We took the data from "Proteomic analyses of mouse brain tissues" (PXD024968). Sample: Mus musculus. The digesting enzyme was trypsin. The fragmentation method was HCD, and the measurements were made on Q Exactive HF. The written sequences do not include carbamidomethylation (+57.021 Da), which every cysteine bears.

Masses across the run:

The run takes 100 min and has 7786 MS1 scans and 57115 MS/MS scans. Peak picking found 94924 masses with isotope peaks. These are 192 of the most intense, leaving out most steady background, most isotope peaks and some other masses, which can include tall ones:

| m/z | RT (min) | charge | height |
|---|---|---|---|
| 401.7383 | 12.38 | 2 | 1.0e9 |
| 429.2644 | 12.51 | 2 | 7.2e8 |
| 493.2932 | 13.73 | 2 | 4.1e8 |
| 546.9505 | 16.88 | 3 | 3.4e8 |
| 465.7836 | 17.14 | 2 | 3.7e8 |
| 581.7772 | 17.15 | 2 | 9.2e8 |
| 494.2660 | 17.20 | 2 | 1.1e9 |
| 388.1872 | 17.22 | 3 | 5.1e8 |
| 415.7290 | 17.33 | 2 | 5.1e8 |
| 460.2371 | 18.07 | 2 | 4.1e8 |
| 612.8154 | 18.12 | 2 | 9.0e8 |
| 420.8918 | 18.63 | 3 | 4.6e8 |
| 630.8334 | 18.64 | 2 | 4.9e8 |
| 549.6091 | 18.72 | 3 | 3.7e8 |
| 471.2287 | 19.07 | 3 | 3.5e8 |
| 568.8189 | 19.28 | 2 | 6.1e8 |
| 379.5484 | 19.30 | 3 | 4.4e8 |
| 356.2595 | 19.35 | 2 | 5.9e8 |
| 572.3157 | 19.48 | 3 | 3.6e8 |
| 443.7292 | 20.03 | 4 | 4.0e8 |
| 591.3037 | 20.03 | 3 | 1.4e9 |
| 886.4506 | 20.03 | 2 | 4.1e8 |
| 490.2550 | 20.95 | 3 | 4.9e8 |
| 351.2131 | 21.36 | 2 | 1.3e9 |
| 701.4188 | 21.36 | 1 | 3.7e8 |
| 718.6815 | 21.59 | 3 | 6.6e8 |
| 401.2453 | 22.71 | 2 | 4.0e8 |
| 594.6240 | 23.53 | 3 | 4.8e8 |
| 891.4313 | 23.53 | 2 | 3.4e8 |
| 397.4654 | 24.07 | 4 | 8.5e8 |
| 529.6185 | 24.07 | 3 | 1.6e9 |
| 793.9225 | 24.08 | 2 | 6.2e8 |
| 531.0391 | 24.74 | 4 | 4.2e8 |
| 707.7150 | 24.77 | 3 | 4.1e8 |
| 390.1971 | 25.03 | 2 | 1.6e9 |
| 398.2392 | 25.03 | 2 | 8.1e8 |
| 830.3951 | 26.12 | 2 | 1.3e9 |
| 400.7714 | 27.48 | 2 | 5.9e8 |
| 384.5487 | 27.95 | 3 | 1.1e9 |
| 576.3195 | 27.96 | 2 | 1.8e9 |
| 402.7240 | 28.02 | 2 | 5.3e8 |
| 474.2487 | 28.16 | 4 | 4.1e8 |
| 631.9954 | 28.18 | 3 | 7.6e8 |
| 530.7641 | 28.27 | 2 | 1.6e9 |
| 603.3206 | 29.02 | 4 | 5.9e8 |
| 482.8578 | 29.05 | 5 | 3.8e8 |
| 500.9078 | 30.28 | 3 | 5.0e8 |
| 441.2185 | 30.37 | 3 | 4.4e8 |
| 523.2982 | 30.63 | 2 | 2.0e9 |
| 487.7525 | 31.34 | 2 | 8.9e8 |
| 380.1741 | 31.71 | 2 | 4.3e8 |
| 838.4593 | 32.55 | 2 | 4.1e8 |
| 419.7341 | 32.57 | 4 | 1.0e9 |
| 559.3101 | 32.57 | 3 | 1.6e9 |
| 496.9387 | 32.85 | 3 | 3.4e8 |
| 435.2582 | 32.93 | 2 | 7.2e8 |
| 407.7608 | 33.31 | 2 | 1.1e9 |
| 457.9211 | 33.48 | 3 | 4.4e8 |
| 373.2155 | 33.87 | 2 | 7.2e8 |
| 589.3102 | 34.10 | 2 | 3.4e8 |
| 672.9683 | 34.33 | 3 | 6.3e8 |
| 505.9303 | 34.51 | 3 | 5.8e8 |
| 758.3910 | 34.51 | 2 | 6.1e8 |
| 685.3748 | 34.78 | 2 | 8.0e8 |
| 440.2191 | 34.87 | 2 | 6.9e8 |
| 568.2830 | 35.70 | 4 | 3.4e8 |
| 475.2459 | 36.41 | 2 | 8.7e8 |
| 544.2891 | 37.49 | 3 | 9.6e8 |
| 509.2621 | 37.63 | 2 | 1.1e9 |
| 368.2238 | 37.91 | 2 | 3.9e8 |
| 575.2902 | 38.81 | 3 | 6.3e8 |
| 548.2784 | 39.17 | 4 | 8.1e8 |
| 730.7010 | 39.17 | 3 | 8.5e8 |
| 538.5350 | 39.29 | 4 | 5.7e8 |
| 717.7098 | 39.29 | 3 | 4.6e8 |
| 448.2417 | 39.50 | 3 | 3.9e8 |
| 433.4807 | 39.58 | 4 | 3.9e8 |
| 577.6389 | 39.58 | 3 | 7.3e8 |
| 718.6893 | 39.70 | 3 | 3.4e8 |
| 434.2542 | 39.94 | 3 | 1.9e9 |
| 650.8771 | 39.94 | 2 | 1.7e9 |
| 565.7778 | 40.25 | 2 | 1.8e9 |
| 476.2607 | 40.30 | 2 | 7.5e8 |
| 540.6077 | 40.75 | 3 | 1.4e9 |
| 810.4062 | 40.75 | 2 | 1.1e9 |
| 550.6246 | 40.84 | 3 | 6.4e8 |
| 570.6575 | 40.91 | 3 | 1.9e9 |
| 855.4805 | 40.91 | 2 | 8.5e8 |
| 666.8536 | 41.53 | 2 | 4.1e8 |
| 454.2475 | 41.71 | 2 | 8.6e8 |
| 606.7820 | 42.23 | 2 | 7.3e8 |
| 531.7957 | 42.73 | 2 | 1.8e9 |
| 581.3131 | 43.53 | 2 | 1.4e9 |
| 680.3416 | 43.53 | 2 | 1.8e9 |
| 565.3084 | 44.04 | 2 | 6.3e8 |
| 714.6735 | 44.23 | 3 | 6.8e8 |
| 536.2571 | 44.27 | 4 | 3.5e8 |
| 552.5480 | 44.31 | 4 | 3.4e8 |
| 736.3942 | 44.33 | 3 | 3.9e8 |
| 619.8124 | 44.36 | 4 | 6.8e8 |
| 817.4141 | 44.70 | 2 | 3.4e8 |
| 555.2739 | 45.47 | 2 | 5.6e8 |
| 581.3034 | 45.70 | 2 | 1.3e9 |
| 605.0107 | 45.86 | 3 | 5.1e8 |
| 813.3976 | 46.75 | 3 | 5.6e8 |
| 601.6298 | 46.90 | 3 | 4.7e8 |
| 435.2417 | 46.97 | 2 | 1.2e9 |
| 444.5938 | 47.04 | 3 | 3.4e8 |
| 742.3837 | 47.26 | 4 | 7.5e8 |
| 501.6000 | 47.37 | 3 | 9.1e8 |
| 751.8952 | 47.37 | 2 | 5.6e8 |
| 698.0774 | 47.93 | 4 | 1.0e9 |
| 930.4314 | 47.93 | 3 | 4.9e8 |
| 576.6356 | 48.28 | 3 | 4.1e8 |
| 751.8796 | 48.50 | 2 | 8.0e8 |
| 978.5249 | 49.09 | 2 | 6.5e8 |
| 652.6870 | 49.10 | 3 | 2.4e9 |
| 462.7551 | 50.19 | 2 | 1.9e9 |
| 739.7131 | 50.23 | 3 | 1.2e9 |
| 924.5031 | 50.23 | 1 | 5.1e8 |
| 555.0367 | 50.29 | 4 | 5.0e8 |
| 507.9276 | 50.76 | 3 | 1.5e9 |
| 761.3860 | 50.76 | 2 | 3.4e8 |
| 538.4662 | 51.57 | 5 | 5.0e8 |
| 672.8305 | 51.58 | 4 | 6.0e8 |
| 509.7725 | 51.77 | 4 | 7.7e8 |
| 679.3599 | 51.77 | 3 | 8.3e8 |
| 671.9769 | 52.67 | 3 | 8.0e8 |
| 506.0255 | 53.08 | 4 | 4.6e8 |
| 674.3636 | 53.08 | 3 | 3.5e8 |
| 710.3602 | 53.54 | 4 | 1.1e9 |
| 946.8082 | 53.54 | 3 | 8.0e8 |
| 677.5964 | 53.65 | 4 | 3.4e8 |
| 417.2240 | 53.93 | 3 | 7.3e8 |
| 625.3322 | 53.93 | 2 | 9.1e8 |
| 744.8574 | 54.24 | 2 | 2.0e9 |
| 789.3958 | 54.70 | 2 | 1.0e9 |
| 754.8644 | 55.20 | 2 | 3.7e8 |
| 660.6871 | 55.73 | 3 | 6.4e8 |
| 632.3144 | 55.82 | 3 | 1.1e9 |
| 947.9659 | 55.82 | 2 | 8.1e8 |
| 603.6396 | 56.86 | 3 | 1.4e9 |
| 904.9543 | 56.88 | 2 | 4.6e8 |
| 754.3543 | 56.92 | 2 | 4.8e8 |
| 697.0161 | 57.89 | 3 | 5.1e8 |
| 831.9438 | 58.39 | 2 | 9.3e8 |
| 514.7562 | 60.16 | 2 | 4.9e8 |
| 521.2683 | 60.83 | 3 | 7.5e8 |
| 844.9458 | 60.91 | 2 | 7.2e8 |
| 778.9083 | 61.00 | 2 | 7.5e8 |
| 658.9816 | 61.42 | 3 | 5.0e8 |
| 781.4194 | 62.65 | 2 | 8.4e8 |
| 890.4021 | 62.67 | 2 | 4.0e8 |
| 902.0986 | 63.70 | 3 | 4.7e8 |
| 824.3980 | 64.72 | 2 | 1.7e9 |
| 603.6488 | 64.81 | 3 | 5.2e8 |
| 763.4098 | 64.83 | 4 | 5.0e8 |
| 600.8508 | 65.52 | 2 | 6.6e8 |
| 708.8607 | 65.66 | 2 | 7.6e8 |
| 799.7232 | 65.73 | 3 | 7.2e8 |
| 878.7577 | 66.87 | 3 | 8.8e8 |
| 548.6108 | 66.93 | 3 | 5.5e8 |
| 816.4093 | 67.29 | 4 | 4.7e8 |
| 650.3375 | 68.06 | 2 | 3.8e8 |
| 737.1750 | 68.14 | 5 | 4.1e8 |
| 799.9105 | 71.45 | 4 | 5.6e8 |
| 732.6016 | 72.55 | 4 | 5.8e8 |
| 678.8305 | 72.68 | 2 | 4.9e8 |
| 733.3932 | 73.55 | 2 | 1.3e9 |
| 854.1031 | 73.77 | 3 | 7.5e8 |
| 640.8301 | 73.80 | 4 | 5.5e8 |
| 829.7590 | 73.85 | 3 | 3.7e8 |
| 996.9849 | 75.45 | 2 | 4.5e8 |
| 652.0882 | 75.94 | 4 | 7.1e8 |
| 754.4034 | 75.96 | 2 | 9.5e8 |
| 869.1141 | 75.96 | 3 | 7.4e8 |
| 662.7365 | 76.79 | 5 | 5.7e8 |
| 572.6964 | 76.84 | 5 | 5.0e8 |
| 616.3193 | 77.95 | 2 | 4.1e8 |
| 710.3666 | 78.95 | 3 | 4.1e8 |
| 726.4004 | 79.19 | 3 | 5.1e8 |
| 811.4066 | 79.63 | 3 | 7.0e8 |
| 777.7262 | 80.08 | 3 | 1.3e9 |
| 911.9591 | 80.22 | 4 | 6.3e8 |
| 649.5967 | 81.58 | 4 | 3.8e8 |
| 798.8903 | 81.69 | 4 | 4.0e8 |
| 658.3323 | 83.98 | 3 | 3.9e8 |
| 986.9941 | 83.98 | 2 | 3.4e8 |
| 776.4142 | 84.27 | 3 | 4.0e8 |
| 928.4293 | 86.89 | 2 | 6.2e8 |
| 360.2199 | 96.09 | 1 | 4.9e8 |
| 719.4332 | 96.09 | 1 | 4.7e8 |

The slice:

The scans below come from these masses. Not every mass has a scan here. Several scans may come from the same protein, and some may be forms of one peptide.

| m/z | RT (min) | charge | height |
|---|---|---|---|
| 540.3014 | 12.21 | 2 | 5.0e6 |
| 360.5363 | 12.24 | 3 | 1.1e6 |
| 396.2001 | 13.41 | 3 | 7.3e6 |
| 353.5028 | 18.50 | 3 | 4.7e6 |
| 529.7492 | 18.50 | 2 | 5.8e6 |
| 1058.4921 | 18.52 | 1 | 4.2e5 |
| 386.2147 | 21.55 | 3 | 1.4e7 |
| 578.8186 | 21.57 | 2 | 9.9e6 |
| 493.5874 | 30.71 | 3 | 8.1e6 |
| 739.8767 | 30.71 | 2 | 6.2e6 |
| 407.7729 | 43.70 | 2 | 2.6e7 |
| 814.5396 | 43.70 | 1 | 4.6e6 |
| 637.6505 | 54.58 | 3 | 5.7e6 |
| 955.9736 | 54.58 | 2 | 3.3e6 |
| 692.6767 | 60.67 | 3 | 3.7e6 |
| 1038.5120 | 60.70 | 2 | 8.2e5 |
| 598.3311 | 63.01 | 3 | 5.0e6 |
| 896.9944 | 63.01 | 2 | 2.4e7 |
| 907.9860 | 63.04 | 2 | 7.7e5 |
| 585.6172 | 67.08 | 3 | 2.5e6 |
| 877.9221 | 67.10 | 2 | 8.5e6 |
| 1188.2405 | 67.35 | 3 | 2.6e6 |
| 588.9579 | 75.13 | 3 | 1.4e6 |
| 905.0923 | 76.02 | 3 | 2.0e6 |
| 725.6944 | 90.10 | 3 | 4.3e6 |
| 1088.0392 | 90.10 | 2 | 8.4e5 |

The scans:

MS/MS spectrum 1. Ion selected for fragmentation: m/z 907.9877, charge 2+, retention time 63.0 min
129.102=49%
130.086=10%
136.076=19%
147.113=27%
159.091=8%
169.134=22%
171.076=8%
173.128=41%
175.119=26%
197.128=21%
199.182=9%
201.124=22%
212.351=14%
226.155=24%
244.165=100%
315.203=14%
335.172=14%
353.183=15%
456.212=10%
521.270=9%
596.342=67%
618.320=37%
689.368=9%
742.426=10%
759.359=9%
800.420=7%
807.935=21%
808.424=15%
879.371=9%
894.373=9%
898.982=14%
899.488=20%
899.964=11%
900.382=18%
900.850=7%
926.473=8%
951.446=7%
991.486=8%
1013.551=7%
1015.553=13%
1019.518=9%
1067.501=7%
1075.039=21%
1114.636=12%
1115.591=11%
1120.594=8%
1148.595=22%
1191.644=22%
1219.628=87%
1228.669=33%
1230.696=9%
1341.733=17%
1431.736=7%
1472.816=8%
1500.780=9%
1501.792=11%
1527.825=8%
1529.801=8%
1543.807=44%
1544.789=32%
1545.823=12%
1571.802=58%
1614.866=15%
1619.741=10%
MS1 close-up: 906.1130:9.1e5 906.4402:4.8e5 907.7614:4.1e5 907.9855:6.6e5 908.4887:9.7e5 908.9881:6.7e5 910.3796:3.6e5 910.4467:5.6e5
Peptide: unassigned

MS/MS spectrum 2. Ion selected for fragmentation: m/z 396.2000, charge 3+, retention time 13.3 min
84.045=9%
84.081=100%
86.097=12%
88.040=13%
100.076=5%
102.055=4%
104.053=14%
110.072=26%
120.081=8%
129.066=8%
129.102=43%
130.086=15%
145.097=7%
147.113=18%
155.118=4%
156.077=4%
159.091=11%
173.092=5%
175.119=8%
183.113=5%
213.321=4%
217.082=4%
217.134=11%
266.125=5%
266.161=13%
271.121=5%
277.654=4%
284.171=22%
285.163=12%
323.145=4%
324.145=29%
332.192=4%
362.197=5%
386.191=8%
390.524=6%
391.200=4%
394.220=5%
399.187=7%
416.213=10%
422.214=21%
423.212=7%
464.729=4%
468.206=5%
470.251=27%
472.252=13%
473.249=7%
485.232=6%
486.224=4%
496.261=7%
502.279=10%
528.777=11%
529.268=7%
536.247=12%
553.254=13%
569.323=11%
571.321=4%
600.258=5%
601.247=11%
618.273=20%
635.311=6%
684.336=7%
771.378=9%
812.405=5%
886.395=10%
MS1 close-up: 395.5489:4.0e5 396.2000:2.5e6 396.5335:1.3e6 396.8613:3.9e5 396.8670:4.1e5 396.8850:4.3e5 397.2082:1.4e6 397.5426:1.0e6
Peptide: KATDSDVWHK
Estimated probability: 99%
Protein: Titin (Ttn, A2ASS6)
Peak annotations: {"84.081": "Imm-K-NH3", "129.102": "y1-H2O", "470.251": "y3", "110.072": "Imm-H", "284.171": "y2", "618.273": "b6", "147.113": "y1", "130.086": "y1-NH3", "88.040": "Imm-D", "266.161": "y2-H2O", "285.163": "y4^2", "601.247": "b6-NH3", "569.323": "y4", "159.091": "Imm-W", "416.213": "b4", "886.395": "y7", "771.378": "y6", "386.191": "y6^2", "399.187": "b4-NH3", "423.212": "int VWH", "485.232": "b5-H2O", "390.524": "p-NH3^3", "600.258": "b6-H2O", "183.113": "b2-NH3", "486.224": "b5-NH3"}

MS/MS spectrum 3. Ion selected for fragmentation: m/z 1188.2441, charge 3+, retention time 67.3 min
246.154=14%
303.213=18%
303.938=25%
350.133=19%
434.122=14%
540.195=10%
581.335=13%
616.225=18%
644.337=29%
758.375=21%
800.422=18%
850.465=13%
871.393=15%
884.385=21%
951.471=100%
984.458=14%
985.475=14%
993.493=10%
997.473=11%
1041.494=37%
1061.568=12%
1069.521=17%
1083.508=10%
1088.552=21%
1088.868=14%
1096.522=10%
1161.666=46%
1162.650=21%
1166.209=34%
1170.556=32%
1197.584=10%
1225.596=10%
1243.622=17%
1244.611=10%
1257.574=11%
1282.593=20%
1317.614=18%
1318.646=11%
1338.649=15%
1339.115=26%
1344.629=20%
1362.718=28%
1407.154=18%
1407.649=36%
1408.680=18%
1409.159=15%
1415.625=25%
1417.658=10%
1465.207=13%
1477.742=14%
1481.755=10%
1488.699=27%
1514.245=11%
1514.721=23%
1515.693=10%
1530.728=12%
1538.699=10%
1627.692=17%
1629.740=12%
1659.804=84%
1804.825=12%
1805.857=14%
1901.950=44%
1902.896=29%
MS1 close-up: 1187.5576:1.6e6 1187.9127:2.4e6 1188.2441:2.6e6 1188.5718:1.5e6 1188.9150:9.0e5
Peptide: FSDITKDSVHLTWEPPDDDGGSPLTGYVVEKR picked at isotope +2
Estimated probability: 90%
Protein: Titin (Ttn, A2ASS6)
Peak annotations: {"951.471": "y18^2", "1659.804": "b14", "1161.666": "y10", "1901.950": "y18", "1362.718": "y13", "350.133": "b3", "303.213": "y2", "1243.622": "b11", "1477.742": "y14", "850.465": "y7", "581.335": "y10^2", "1629.740": "b30^2", "540.195": "int PPDDD", "1515.693": "b28^2", "993.493": "b9"}

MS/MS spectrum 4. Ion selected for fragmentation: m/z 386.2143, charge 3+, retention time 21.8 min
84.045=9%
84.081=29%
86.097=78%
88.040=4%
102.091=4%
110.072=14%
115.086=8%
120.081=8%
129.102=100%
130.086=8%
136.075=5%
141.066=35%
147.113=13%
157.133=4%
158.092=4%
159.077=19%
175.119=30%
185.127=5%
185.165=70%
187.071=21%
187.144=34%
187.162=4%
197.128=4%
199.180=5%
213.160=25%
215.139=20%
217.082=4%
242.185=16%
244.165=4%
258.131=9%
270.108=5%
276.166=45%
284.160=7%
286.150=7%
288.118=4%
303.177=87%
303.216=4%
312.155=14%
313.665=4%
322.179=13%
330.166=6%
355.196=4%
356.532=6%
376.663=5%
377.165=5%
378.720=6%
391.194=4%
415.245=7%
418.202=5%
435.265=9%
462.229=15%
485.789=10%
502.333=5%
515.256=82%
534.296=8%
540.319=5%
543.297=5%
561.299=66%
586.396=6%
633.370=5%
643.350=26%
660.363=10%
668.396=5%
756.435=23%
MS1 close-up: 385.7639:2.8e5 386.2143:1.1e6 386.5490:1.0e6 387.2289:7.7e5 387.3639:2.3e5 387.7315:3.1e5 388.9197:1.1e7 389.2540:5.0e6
Peptide: ADTLLKPDQR
Estimated probability: 99%
Protein: Titin (Ttn, A2ASS6)
Peak annotations: {"303.177": "y2", "515.256": "y4", "86.097": "Imm-L/I", "187.144": "int TL-CO", "175.119": "y1", "84.081": "Imm-K-NH3", "643.350": "y5", "756.435": "y6", "187.071": "b2", "215.139": "int TL", "159.077": "a2", "242.185": "int LK", "312.155": "int DTL-H2O", "322.179": "y5^2", "485.789": "y8^2", "258.131": "y4^2", "84.045": "Imm-Q-NH3", "435.265": "y7^2", "534.296": "y9-H2O^2", "286.150": "y2-NH3", "378.720": "y6^2", "330.166": "int DTL", "270.108": "b3-H2O", "543.297": "y9^2", "418.202": "y3", "217.082": "int DT", "313.665": "y5-NH3^2", "197.128": "int TL-H2O", "288.118": "b3", "88.040": "Imm-D", "158.092": "y1-NH3"}

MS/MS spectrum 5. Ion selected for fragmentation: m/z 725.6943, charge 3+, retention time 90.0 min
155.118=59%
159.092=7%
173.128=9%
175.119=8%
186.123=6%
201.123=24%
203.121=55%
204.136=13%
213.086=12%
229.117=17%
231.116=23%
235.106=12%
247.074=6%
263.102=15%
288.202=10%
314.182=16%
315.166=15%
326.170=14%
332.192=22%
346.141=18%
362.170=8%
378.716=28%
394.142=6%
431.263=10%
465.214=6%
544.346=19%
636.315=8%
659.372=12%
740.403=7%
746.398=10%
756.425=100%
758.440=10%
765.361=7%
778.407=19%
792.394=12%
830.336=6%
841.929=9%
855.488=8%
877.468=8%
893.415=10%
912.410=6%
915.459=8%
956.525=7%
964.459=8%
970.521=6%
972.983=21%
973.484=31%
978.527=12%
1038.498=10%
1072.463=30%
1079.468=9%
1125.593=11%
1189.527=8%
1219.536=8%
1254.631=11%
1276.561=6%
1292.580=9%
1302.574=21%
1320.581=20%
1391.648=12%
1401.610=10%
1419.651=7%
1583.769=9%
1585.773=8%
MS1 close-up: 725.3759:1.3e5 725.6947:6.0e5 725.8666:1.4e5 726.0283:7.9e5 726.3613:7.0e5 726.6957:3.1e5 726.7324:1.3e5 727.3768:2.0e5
Peptide: VMDFVTDLEFTVPDLVQGK plus a sodium ion in place of a proton (+21.982 Da), site not determined
Estimated probability: 90%
Protein: Titin (Ttn, A2ASS6)
Peak annotations: {"756.425": "y7", "203.121": "a2", "973.484": "y17^2+i", "1072.463": "b9", "378.716": "y7^2", "201.123": "int VT", "231.116": "b2", "332.192": "y3", "972.983": "y17^2", "1302.574": "b11-H2O", "1320.581": "b11", "544.346": "y5", "346.141": "b3", "229.117": "int DL", "314.182": "y3-H2O", "263.102": "int DF", "315.166": "y3-NH3", "326.170": "int PDL", "204.136": "y2", "213.086": "int PD", "792.394": "y14^2", "1391.648": "a12", "659.372": "y6", "235.106": "int DF-CO", "1254.631": "y11", "431.263": "y4", "1038.498": "y18^2", "1401.610": "b12-H2O", "841.929": "y15^2", "173.128": "int VT-CO", "1583.769": "y14", "1292.580": "a11", "1219.536": "b10", "964.459": "y17-NH3^2", "362.170": "int DFV", "915.459": "y16^2", "855.488": "y8", "1419.651": "b12", "956.525": "y9", "247.074": "int MD", "186.123": "y2-H2O", "394.142": "int MDF"}

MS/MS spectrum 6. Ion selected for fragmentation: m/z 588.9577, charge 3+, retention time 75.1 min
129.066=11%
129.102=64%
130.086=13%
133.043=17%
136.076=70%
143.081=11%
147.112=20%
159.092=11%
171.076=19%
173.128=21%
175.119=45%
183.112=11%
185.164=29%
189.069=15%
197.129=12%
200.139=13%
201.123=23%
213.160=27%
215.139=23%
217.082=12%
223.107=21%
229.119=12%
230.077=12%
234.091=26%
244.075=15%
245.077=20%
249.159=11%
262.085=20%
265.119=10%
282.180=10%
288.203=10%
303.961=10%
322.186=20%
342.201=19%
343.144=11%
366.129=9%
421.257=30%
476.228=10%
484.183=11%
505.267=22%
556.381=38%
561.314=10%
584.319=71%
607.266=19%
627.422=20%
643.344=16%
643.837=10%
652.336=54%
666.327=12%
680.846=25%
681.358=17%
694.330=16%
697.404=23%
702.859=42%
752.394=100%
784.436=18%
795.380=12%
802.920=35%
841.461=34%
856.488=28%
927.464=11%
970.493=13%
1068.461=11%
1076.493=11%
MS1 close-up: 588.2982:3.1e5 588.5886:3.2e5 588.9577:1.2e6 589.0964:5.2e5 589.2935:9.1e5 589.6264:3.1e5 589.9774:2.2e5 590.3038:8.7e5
Peptide: no confident match

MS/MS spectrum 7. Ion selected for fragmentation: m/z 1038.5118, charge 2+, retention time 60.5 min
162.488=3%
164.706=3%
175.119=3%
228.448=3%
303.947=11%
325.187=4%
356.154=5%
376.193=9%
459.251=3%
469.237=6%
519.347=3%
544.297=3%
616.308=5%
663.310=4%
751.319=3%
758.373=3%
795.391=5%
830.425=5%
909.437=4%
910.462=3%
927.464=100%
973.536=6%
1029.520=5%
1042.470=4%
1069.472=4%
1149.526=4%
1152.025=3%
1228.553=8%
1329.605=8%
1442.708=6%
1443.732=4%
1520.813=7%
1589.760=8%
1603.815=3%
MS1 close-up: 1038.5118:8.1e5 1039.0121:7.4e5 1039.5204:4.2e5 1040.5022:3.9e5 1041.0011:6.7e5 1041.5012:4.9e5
Peptide: TANSIFLTWDPPKNDGGSR
Estimated probability: 90%
Protein: Titin (Ttn, A2ASS6)
Peak annotations: {"927.464": "y9", "376.193": "y4", "1329.605": "y12", "1589.760": "y14", "1228.553": "y11", "469.237": "b5-H2O", "1442.708": "y13", "356.154": "b4-H2O", "1029.520": "p-H2O^2", "795.391": "y14^2", "616.308": "b6-H2O", "830.425": "y8", "909.437": "y9-H2O", "175.119": "y1"}

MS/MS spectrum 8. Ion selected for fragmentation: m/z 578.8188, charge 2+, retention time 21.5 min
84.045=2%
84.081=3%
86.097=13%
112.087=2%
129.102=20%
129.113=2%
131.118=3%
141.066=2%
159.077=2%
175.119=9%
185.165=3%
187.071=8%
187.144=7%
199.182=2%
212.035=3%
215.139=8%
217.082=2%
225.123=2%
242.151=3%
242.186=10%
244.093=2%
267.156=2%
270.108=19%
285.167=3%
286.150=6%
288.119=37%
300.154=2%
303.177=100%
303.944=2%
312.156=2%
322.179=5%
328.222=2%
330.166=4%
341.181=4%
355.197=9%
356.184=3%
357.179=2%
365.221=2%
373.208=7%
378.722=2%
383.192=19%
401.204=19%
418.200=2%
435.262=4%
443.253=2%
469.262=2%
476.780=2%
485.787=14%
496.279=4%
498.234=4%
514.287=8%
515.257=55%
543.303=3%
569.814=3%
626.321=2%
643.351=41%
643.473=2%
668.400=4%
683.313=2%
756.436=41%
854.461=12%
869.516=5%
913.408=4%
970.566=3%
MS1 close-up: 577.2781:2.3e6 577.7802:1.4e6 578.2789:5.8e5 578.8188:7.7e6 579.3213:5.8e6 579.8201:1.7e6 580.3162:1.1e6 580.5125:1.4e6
Same neutral mass as scan 4, in a different charge state and at about the same time. Recurring here: that scan's y4, y5, y5^2, y6, y6^2, y7^2, y8^2 and y9^2.
Peptide: ADTLLKPDQR
Estimated probability: 99%
Protein: Titin (Ttn, A2ASS6)
Peak annotations: {"303.177": "y2", "515.257": "y4", "756.436": "y6", "643.351": "y5", "288.119": "b3", "401.204": "b4", "383.192": "b4-H2O", "270.108": "b3-H2O", "485.787": "y8^2", "86.097": "Imm-L/I", "854.461": "b8", "242.186": "int LK", "175.119": "y1", "215.139": "int TL", "187.071": "b2", "514.287": "b5", "187.144": "int TL-CO", "373.208": "a4", "286.150": "y2-NH3", "869.516": "y7", "322.179": "y5^2", "341.181": "int KPD", "496.279": "b5-H2O", "330.166": "int DTL", "498.234": "y4-NH3", "435.262": "y7^2", "543.303": "y9^2", "569.814": "p-H2O^2", "84.081": "Imm-K-NH3", "970.566": "y8", "285.167": "y2-H2O", "443.253": "int DTLL", "312.156": "int DTL-H2O", "84.045": "Imm-Q-NH3", "378.722": "y6^2", "159.077": "a2", "328.222": "int TLL", "476.780": "y8-H2O^2", "418.200": "y3", "217.082": "int DT", "129.113": "Imm-R", "244.093": "int DQ", "626.321": "y5-NH3", "112.087": "Imm-R-NH3"}

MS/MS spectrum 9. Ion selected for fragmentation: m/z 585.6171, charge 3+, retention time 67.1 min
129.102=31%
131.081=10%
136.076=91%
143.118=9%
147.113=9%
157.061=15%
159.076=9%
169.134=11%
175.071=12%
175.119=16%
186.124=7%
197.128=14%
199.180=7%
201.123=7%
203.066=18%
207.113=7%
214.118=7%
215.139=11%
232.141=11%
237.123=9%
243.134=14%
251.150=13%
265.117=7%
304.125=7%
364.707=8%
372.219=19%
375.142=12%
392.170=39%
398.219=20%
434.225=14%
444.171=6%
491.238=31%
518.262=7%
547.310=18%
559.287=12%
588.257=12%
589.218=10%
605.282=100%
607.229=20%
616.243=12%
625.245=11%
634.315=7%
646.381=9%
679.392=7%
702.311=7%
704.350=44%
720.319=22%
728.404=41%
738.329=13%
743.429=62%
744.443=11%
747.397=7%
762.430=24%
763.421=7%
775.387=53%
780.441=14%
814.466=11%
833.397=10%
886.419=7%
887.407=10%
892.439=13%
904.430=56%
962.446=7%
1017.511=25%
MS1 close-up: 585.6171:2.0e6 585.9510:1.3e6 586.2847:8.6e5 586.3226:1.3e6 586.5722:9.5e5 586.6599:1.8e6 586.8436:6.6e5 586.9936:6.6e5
Peptide: SDTGTYIIEAVNVCGR
Estimated probability: 99%
Protein: Titin (Ttn, A2ASS6)
Peak annotations: {"605.282": "y5", "136.076": "Imm-Y", "904.430": "y8", "775.387": "y7", "704.350": "y6", "392.170": "y3", "491.238": "y4", "1017.511": "y9", "720.319": "b7-H2O", "607.229": "b6-H2O", "203.066": "b2", "175.119": "y1", "243.134": "int IE", "738.329": "b7", "175.071": "a2", "588.257": "y5-NH3", "375.142": "y3-NH3", "232.141": "y2", "625.245": "b6", "215.139": "int IE-CO", "131.081": "int TG-CO", "887.407": "y8-NH3", "833.397": "b8-H2O", "159.076": "int TG", "237.123": "int TY-CO", "186.124": "int VN-CO", "265.117": "int TY", "886.419": "y8-H2O", "518.262": "y14^3", "214.118": "int VN", "962.446": "b9-H2O", "444.171": "b5-H2O"}
Probably mixed in: IHFPLATYAPVISAEK/3 at m/z 586.33, with y1 147.113, b2 251.150, b3 398.219, y4 434.225, y5 547.310, y6 646.381, b6 679.392, y7 743.429, b7 780.441, y8 814.466

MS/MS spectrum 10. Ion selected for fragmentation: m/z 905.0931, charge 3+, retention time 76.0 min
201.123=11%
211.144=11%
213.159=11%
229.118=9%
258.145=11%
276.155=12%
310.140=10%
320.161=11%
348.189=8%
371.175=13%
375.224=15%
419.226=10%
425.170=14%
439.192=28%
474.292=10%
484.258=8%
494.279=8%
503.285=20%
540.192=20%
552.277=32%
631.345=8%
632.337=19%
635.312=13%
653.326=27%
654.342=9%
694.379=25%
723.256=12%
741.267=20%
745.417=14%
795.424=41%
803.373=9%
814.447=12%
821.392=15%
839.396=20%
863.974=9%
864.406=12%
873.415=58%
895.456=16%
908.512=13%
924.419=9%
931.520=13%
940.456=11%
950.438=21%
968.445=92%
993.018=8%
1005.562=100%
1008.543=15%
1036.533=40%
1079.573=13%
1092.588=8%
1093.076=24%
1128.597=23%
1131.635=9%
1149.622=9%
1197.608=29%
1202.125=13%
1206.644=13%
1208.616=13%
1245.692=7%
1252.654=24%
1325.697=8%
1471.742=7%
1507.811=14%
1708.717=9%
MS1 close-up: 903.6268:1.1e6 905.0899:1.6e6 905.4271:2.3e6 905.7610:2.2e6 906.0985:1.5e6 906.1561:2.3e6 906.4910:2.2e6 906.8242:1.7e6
Peptide: DSVHLTWEPPDDDGGSPLTGYVVEK
Estimated probability: 99%
Protein: Titin (Ttn, A2ASS6)
Peak annotations: {"1005.562": "y9", "968.445": "b8", "873.415": "y17^2", "795.424": "y7", "552.277": "b5", "439.192": "b4", "653.326": "b6", "694.379": "y6", "950.438": "b8-H2O", "503.285": "y9^2", "839.396": "b7", "540.192": "int PPDDD", "375.224": "y3", "821.392": "b7-H2O", "425.170": "int PPDD", "908.512": "y8", "635.312": "b6-H2O", "1206.644": "y12", "864.406": "y17-H2O^2", "276.155": "y2", "940.456": "a8", "211.144": "int PL", "258.145": "y2-H2O", "320.161": "int GYV", "201.123": "int VE-CO", "419.226": "int GYVV", "474.292": "y4", "310.140": "int PPD", "229.118": "int VE", "1149.622": "y11", "1708.717": "b16", "631.345": "int PLTGYV", "1092.588": "y10", "494.279": "y9-H2O^2"}

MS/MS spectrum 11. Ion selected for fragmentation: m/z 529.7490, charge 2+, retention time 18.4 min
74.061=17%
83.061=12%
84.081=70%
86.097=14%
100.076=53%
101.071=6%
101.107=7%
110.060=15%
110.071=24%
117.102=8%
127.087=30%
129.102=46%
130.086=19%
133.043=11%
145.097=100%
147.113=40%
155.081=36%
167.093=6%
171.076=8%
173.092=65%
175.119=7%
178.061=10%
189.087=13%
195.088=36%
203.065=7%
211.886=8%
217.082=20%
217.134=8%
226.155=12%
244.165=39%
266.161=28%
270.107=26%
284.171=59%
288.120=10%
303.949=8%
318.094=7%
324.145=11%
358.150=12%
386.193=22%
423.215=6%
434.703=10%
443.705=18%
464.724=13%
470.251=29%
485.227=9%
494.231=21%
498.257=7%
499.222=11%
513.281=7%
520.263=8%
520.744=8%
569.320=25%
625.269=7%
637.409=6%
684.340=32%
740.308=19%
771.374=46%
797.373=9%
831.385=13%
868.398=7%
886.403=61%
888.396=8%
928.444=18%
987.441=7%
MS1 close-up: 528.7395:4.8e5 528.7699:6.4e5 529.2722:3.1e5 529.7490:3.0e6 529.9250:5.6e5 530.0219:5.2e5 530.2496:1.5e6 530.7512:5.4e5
Compared with scan 2, this peptide measures about 128.09 Da lighter. The peaks in common include scan 2's y1, y2, y3, y4, y6, y6^2 and y7. Shifted by that mass: that scan's b4 to 288.120 (b3 here).
Peptide: ATDSDVWHK
Estimated probability: 99%
Protein: Titin (Ttn, A2ASS6)
Peak annotations: {"145.097": "a2", "84.081": "Imm-K-NH3", "173.092": "b2", "886.403": "y7", "284.171": "y2", "129.102": "y1-H2O", "771.374": "y6", "147.113": "y1", "155.081": "b2-H2O", "684.340": "y5", "470.251": "y3", "266.161": "y2-H2O", "270.107": "b3-H2O", "569.320": "y4", "110.071": "Imm-H", "386.193": "y6^2", "494.231": "y8^2", "217.082": "int TD", "130.086": "y1-NH3", "443.705": "y7^2", "74.061": "Imm-T", "189.087": "int TD-CO", "324.145": "int WH", "288.120": "b3", "434.703": "y7-H2O^2", "485.227": "y8-H2O^2", "520.744": "p-H2O^2", "101.107": "Imm-K", "987.441": "y8", "318.094": "int DSD", "868.398": "y7-H2O", "203.065": "int DS", "423.215": "int VWH"}

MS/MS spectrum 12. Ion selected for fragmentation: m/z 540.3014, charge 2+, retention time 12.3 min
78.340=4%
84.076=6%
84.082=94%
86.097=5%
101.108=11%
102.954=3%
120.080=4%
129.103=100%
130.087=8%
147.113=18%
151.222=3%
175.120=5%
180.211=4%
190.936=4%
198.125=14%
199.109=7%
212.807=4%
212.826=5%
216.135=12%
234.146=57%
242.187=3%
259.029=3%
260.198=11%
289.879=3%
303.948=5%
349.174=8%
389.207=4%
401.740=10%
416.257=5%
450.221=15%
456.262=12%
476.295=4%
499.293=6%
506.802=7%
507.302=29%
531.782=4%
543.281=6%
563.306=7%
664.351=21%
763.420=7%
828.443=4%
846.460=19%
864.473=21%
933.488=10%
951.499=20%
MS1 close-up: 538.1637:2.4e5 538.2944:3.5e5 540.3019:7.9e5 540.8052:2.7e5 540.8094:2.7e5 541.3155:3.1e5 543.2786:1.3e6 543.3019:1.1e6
Peptide: KSTVTITDSK
Estimated probability: 99%
Protein: Titin (Ttn, A2ASS6)
Peak annotations: {"129.103": "y1-H2O", "84.082": "Imm-K-NH3", "234.146": "y2", "864.473": "y8", "664.351": "y6", "951.499": "y9", "846.460": "b8", "147.113": "y1", "450.221": "y4", "198.125": "b2-H2O", "216.135": "b2", "101.108": "a1", "933.488": "b9", "130.087": "y1-NH3", "349.174": "y3", "199.109": "b2-NH3", "563.306": "y5", "763.420": "y7", "499.293": "b5-H2O", "86.097": "Imm-L/I", "416.257": "b4", "828.443": "b8-H2O", "531.782": "p-NH3^2", "389.207": "int STVT"}

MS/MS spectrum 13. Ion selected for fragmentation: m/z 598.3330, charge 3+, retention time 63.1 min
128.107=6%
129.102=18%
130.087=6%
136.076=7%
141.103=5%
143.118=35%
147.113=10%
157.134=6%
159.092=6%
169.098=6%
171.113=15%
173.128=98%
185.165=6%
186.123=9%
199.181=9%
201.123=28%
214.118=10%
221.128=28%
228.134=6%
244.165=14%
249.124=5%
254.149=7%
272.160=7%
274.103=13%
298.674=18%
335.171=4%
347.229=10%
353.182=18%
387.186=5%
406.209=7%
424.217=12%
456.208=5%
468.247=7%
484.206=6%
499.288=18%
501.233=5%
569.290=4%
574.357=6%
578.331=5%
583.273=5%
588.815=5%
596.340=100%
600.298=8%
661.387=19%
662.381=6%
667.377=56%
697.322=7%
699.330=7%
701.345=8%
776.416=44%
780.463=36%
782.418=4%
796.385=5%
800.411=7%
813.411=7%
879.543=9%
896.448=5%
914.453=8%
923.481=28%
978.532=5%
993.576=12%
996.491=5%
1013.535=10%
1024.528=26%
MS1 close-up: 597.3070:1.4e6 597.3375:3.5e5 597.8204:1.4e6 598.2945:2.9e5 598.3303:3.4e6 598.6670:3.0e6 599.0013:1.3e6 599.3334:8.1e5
Peptide: SISGEINVNVIAPPSAPK
Estimated probability: 99%
Protein: Titin (Ttn, A2ASS6)
Peak annotations: {"596.340": "y6", "173.128": "a2", "667.377": "y7", "780.463": "y8", "201.123": "b2", "499.288": "y5", "298.674": "y6^2", "353.182": "int APPS", "129.102": "y1-H2O", "244.165": "y2", "274.103": "int SGE", "993.576": "y10", "214.118": "int NV", "147.113": "y1", "1013.535": "b10", "186.123": "int NV-CO", "914.453": "b9", "701.345": "b7", "800.411": "b8", "169.098": "int AP", "130.087": "y1-NH3", "228.134": "int IN", "456.208": "b5-H2O", "996.491": "b10-NH3", "578.331": "y6-H2O", "141.103": "int AP-CO", "896.448": "b9-H2O", "387.186": "int ISGE", "569.290": "b6-H2O"}

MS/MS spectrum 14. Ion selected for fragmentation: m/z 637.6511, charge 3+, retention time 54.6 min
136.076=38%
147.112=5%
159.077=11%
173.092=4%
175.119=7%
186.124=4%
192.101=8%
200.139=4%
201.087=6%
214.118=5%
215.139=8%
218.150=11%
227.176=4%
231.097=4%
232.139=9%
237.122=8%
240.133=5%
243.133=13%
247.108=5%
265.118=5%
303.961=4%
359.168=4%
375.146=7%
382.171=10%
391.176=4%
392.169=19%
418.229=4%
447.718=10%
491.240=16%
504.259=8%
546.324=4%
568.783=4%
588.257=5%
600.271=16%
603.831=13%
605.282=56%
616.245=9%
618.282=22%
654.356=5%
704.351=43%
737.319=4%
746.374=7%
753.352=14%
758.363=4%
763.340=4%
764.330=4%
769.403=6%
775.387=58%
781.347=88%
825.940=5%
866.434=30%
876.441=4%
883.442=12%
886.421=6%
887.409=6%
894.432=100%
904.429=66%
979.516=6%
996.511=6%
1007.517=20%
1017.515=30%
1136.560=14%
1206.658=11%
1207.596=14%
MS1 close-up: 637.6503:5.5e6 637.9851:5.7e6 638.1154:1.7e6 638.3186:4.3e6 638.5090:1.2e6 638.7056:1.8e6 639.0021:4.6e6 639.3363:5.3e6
Relative to scan 9, the neutral mass is about 156.10 Da heavier. Shared peaks include that scan's y2, y3, y4, y5, y6, y7, y8 and y9. Shifted by that mass: scan 9's b2 to 359.168 (b3 here), b6 to 781.347 (b7 here), b7 to 894.432 (b8 here).
Peptide: RSDTGTYIIEAVNVCGR
Estimated probability: 99%
Protein: Titin (Ttn, A2ASS6)
Peak annotations: {"894.432": "b8", "781.347": "b7", "904.429": "y8", "775.387": "y7", "605.282": "y5", "704.351": "y6", "136.076": "Imm-Y", "866.434": "a8", "1017.515": "y9", "618.282": "b6", "1007.517": "b9", "392.169": "y3", "600.271": "b6-H2O", "491.240": "y4", "1207.596": "b11", "1136.560": "b10", "753.352": "a7", "243.133": "int IE", "159.077": "int TG", "447.718": "b8^2", "382.171": "b7-H2O^2", "232.139": "y2", "504.259": "b9^2", "237.122": "int TY-CO", "215.139": "int IE-CO", "175.119": "y1", "375.146": "y3-NH3", "979.516": "a9", "886.421": "y8-H2O", "201.087": "int EA", "887.409": "y8-NH3", "265.118": "int TY", "214.118": "int VN", "588.257": "y5-NH3", "247.108": "int TY-H2O", "391.176": "b7^2", "359.168": "b3", "758.363": "y7-NH3", "173.092": "int EA-CO", "568.783": "b10^2", "227.176": "int II", "186.124": "int VN-CO", "763.340": "b7-H2O"}

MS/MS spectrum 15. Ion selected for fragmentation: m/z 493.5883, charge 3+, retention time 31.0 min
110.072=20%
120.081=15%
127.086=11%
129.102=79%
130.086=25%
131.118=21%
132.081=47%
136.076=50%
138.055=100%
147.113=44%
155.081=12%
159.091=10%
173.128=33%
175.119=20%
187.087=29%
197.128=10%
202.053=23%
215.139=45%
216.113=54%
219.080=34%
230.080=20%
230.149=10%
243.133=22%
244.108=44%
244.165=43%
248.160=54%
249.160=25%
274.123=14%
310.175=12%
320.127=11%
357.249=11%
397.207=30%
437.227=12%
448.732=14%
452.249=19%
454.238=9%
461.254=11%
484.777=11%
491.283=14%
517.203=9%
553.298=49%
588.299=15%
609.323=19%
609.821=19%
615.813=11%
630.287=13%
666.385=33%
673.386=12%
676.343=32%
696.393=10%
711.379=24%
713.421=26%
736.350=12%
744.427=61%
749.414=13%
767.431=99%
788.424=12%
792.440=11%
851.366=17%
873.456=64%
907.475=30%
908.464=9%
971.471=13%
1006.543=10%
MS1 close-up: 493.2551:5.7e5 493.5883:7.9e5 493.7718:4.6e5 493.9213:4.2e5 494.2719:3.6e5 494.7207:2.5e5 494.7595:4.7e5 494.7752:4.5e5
Peptide: GWQTVDTTVKDTK
Estimated probability: 99%
Protein: Titin (Ttn, A2ASS6)
Peak annotations: {"129.102": "y1-H2O", "248.160": "y2", "216.113": "a2", "244.108": "b2", "147.113": "y1", "907.475": "y8", "130.086": "y1-NH3", "609.821": "y11-NH3^2", "609.323": "y11-H2O^2", "491.283": "y4", "673.386": "y6-H2O", "792.440": "y7", "159.091": "Imm-W", "1006.543": "y9", "230.149": "y2-H2O", "454.238": "y8^2"}

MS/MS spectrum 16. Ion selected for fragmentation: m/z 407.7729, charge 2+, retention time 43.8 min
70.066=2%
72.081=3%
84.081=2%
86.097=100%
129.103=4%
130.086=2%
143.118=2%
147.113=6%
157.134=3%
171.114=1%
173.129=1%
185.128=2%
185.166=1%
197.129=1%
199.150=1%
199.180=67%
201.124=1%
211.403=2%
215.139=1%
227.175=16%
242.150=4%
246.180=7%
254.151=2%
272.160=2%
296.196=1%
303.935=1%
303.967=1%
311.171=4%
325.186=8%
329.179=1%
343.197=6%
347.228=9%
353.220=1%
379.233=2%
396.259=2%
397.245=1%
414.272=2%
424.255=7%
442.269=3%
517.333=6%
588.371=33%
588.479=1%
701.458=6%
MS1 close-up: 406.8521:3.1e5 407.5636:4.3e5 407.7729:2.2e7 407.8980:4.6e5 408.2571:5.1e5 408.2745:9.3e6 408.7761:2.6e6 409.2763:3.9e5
Peptide: LLAGITVK
Estimated probability: 99%
Protein: Titin (Ttn, A2ASS6)
Peak annotations: {"86.097": "Imm-L/I", "199.180": "a2", "588.371": "y6", "227.175": "b2", "347.228": "y3", "246.180": "y2", "517.333": "y5", "343.197": "int AGIT", "147.113": "y1", "701.458": "y7", "242.150": "int LAG", "129.103": "y1-H2O", "72.081": "Imm-V", "157.134": "int LA-CO", "272.160": "int GIT", "254.151": "int GIT-H2O", "130.086": "y1-NH3", "143.118": "int GI-CO", "185.128": "int LA", "84.081": "Imm-K-NH3", "197.129": "int IT-H2O", "173.129": "int TV-CO", "215.139": "int IT", "171.114": "int GI", "201.124": "int TV"}

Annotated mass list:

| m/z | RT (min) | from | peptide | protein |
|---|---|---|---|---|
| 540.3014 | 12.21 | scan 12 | KSTVTITDSK | Ttn |
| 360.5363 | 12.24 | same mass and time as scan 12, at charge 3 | KSTVTITDSK | Ttn |
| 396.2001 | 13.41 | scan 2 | KATDSDVWHK | Ttn |
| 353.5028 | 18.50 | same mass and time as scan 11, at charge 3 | ATDSDVWHK | Ttn |
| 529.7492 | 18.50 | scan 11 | ATDSDVWHK | Ttn |
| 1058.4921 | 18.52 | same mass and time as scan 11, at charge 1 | ATDSDVWHK | Ttn |
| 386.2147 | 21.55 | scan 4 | ADTLLKPDQR | Ttn |
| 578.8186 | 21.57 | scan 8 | ADTLLKPDQR | Ttn |
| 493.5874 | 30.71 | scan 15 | GWQTVDTTVKDTK | Ttn |
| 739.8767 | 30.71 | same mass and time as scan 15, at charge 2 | GWQTVDTTVKDTK | Ttn |
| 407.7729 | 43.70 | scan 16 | LLAGITVK | Ttn |
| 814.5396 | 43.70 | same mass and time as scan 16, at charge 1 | LLAGITVK | Ttn |
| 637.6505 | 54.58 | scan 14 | RSDTGTYIIEAVNVCGR | Ttn |
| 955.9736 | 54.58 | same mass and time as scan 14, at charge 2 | RSDTGTYIIEAVNVCGR | Ttn |
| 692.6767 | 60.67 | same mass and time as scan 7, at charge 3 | TANSIFLTWDPPKNDGGSR | Ttn |
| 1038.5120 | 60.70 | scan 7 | TANSIFLTWDPPKNDGGSR | Ttn |
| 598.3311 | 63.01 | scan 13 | SISGEINVNVIAPPSAPK | Ttn |
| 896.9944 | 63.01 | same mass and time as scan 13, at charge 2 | SISGEINVNVIAPPSAPK | Ttn |
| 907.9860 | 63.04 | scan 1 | unlabelled | - |
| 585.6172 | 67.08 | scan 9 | SDTGTYIIEAVNVCGR | Ttn |
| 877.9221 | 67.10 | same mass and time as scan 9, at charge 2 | SDTGTYIIEAVNVCGR | Ttn |
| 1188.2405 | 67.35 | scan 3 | FSDITKDSVHLTWEPPDDDGGSPLTGYVVEKR picked at isotope +2 | Ttn |
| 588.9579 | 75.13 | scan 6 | unlabelled | - |
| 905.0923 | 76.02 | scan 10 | DSVHLTWEPPDDDGGSPLTGYVVEK | Ttn |
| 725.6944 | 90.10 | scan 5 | VMDFVTDLEFTVPDLVQGK with a sodium ion in place of a proton (+21.982 Da) (unlocalised) | Ttn |
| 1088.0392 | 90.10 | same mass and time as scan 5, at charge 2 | VMDFVTDLEFTVPDLVQGK and a sodium ion in place of a proton (+21.982 Da), position not fixed by the fragments | Ttn |

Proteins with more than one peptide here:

- Scans 2, 3, 4, 5, 7, 8, 9, 10, 11, 12, 13, 14, 15 and 16: 13 peptides of Titin (Ttn, A2ASS6). These scans cover residues 15264-15281, 15285-15316, 15326-15344, 15389-15407, 15485-15492, 15516-15525, 15534-15560, 15612-15621 and 15918-15930 of its 35213 residues.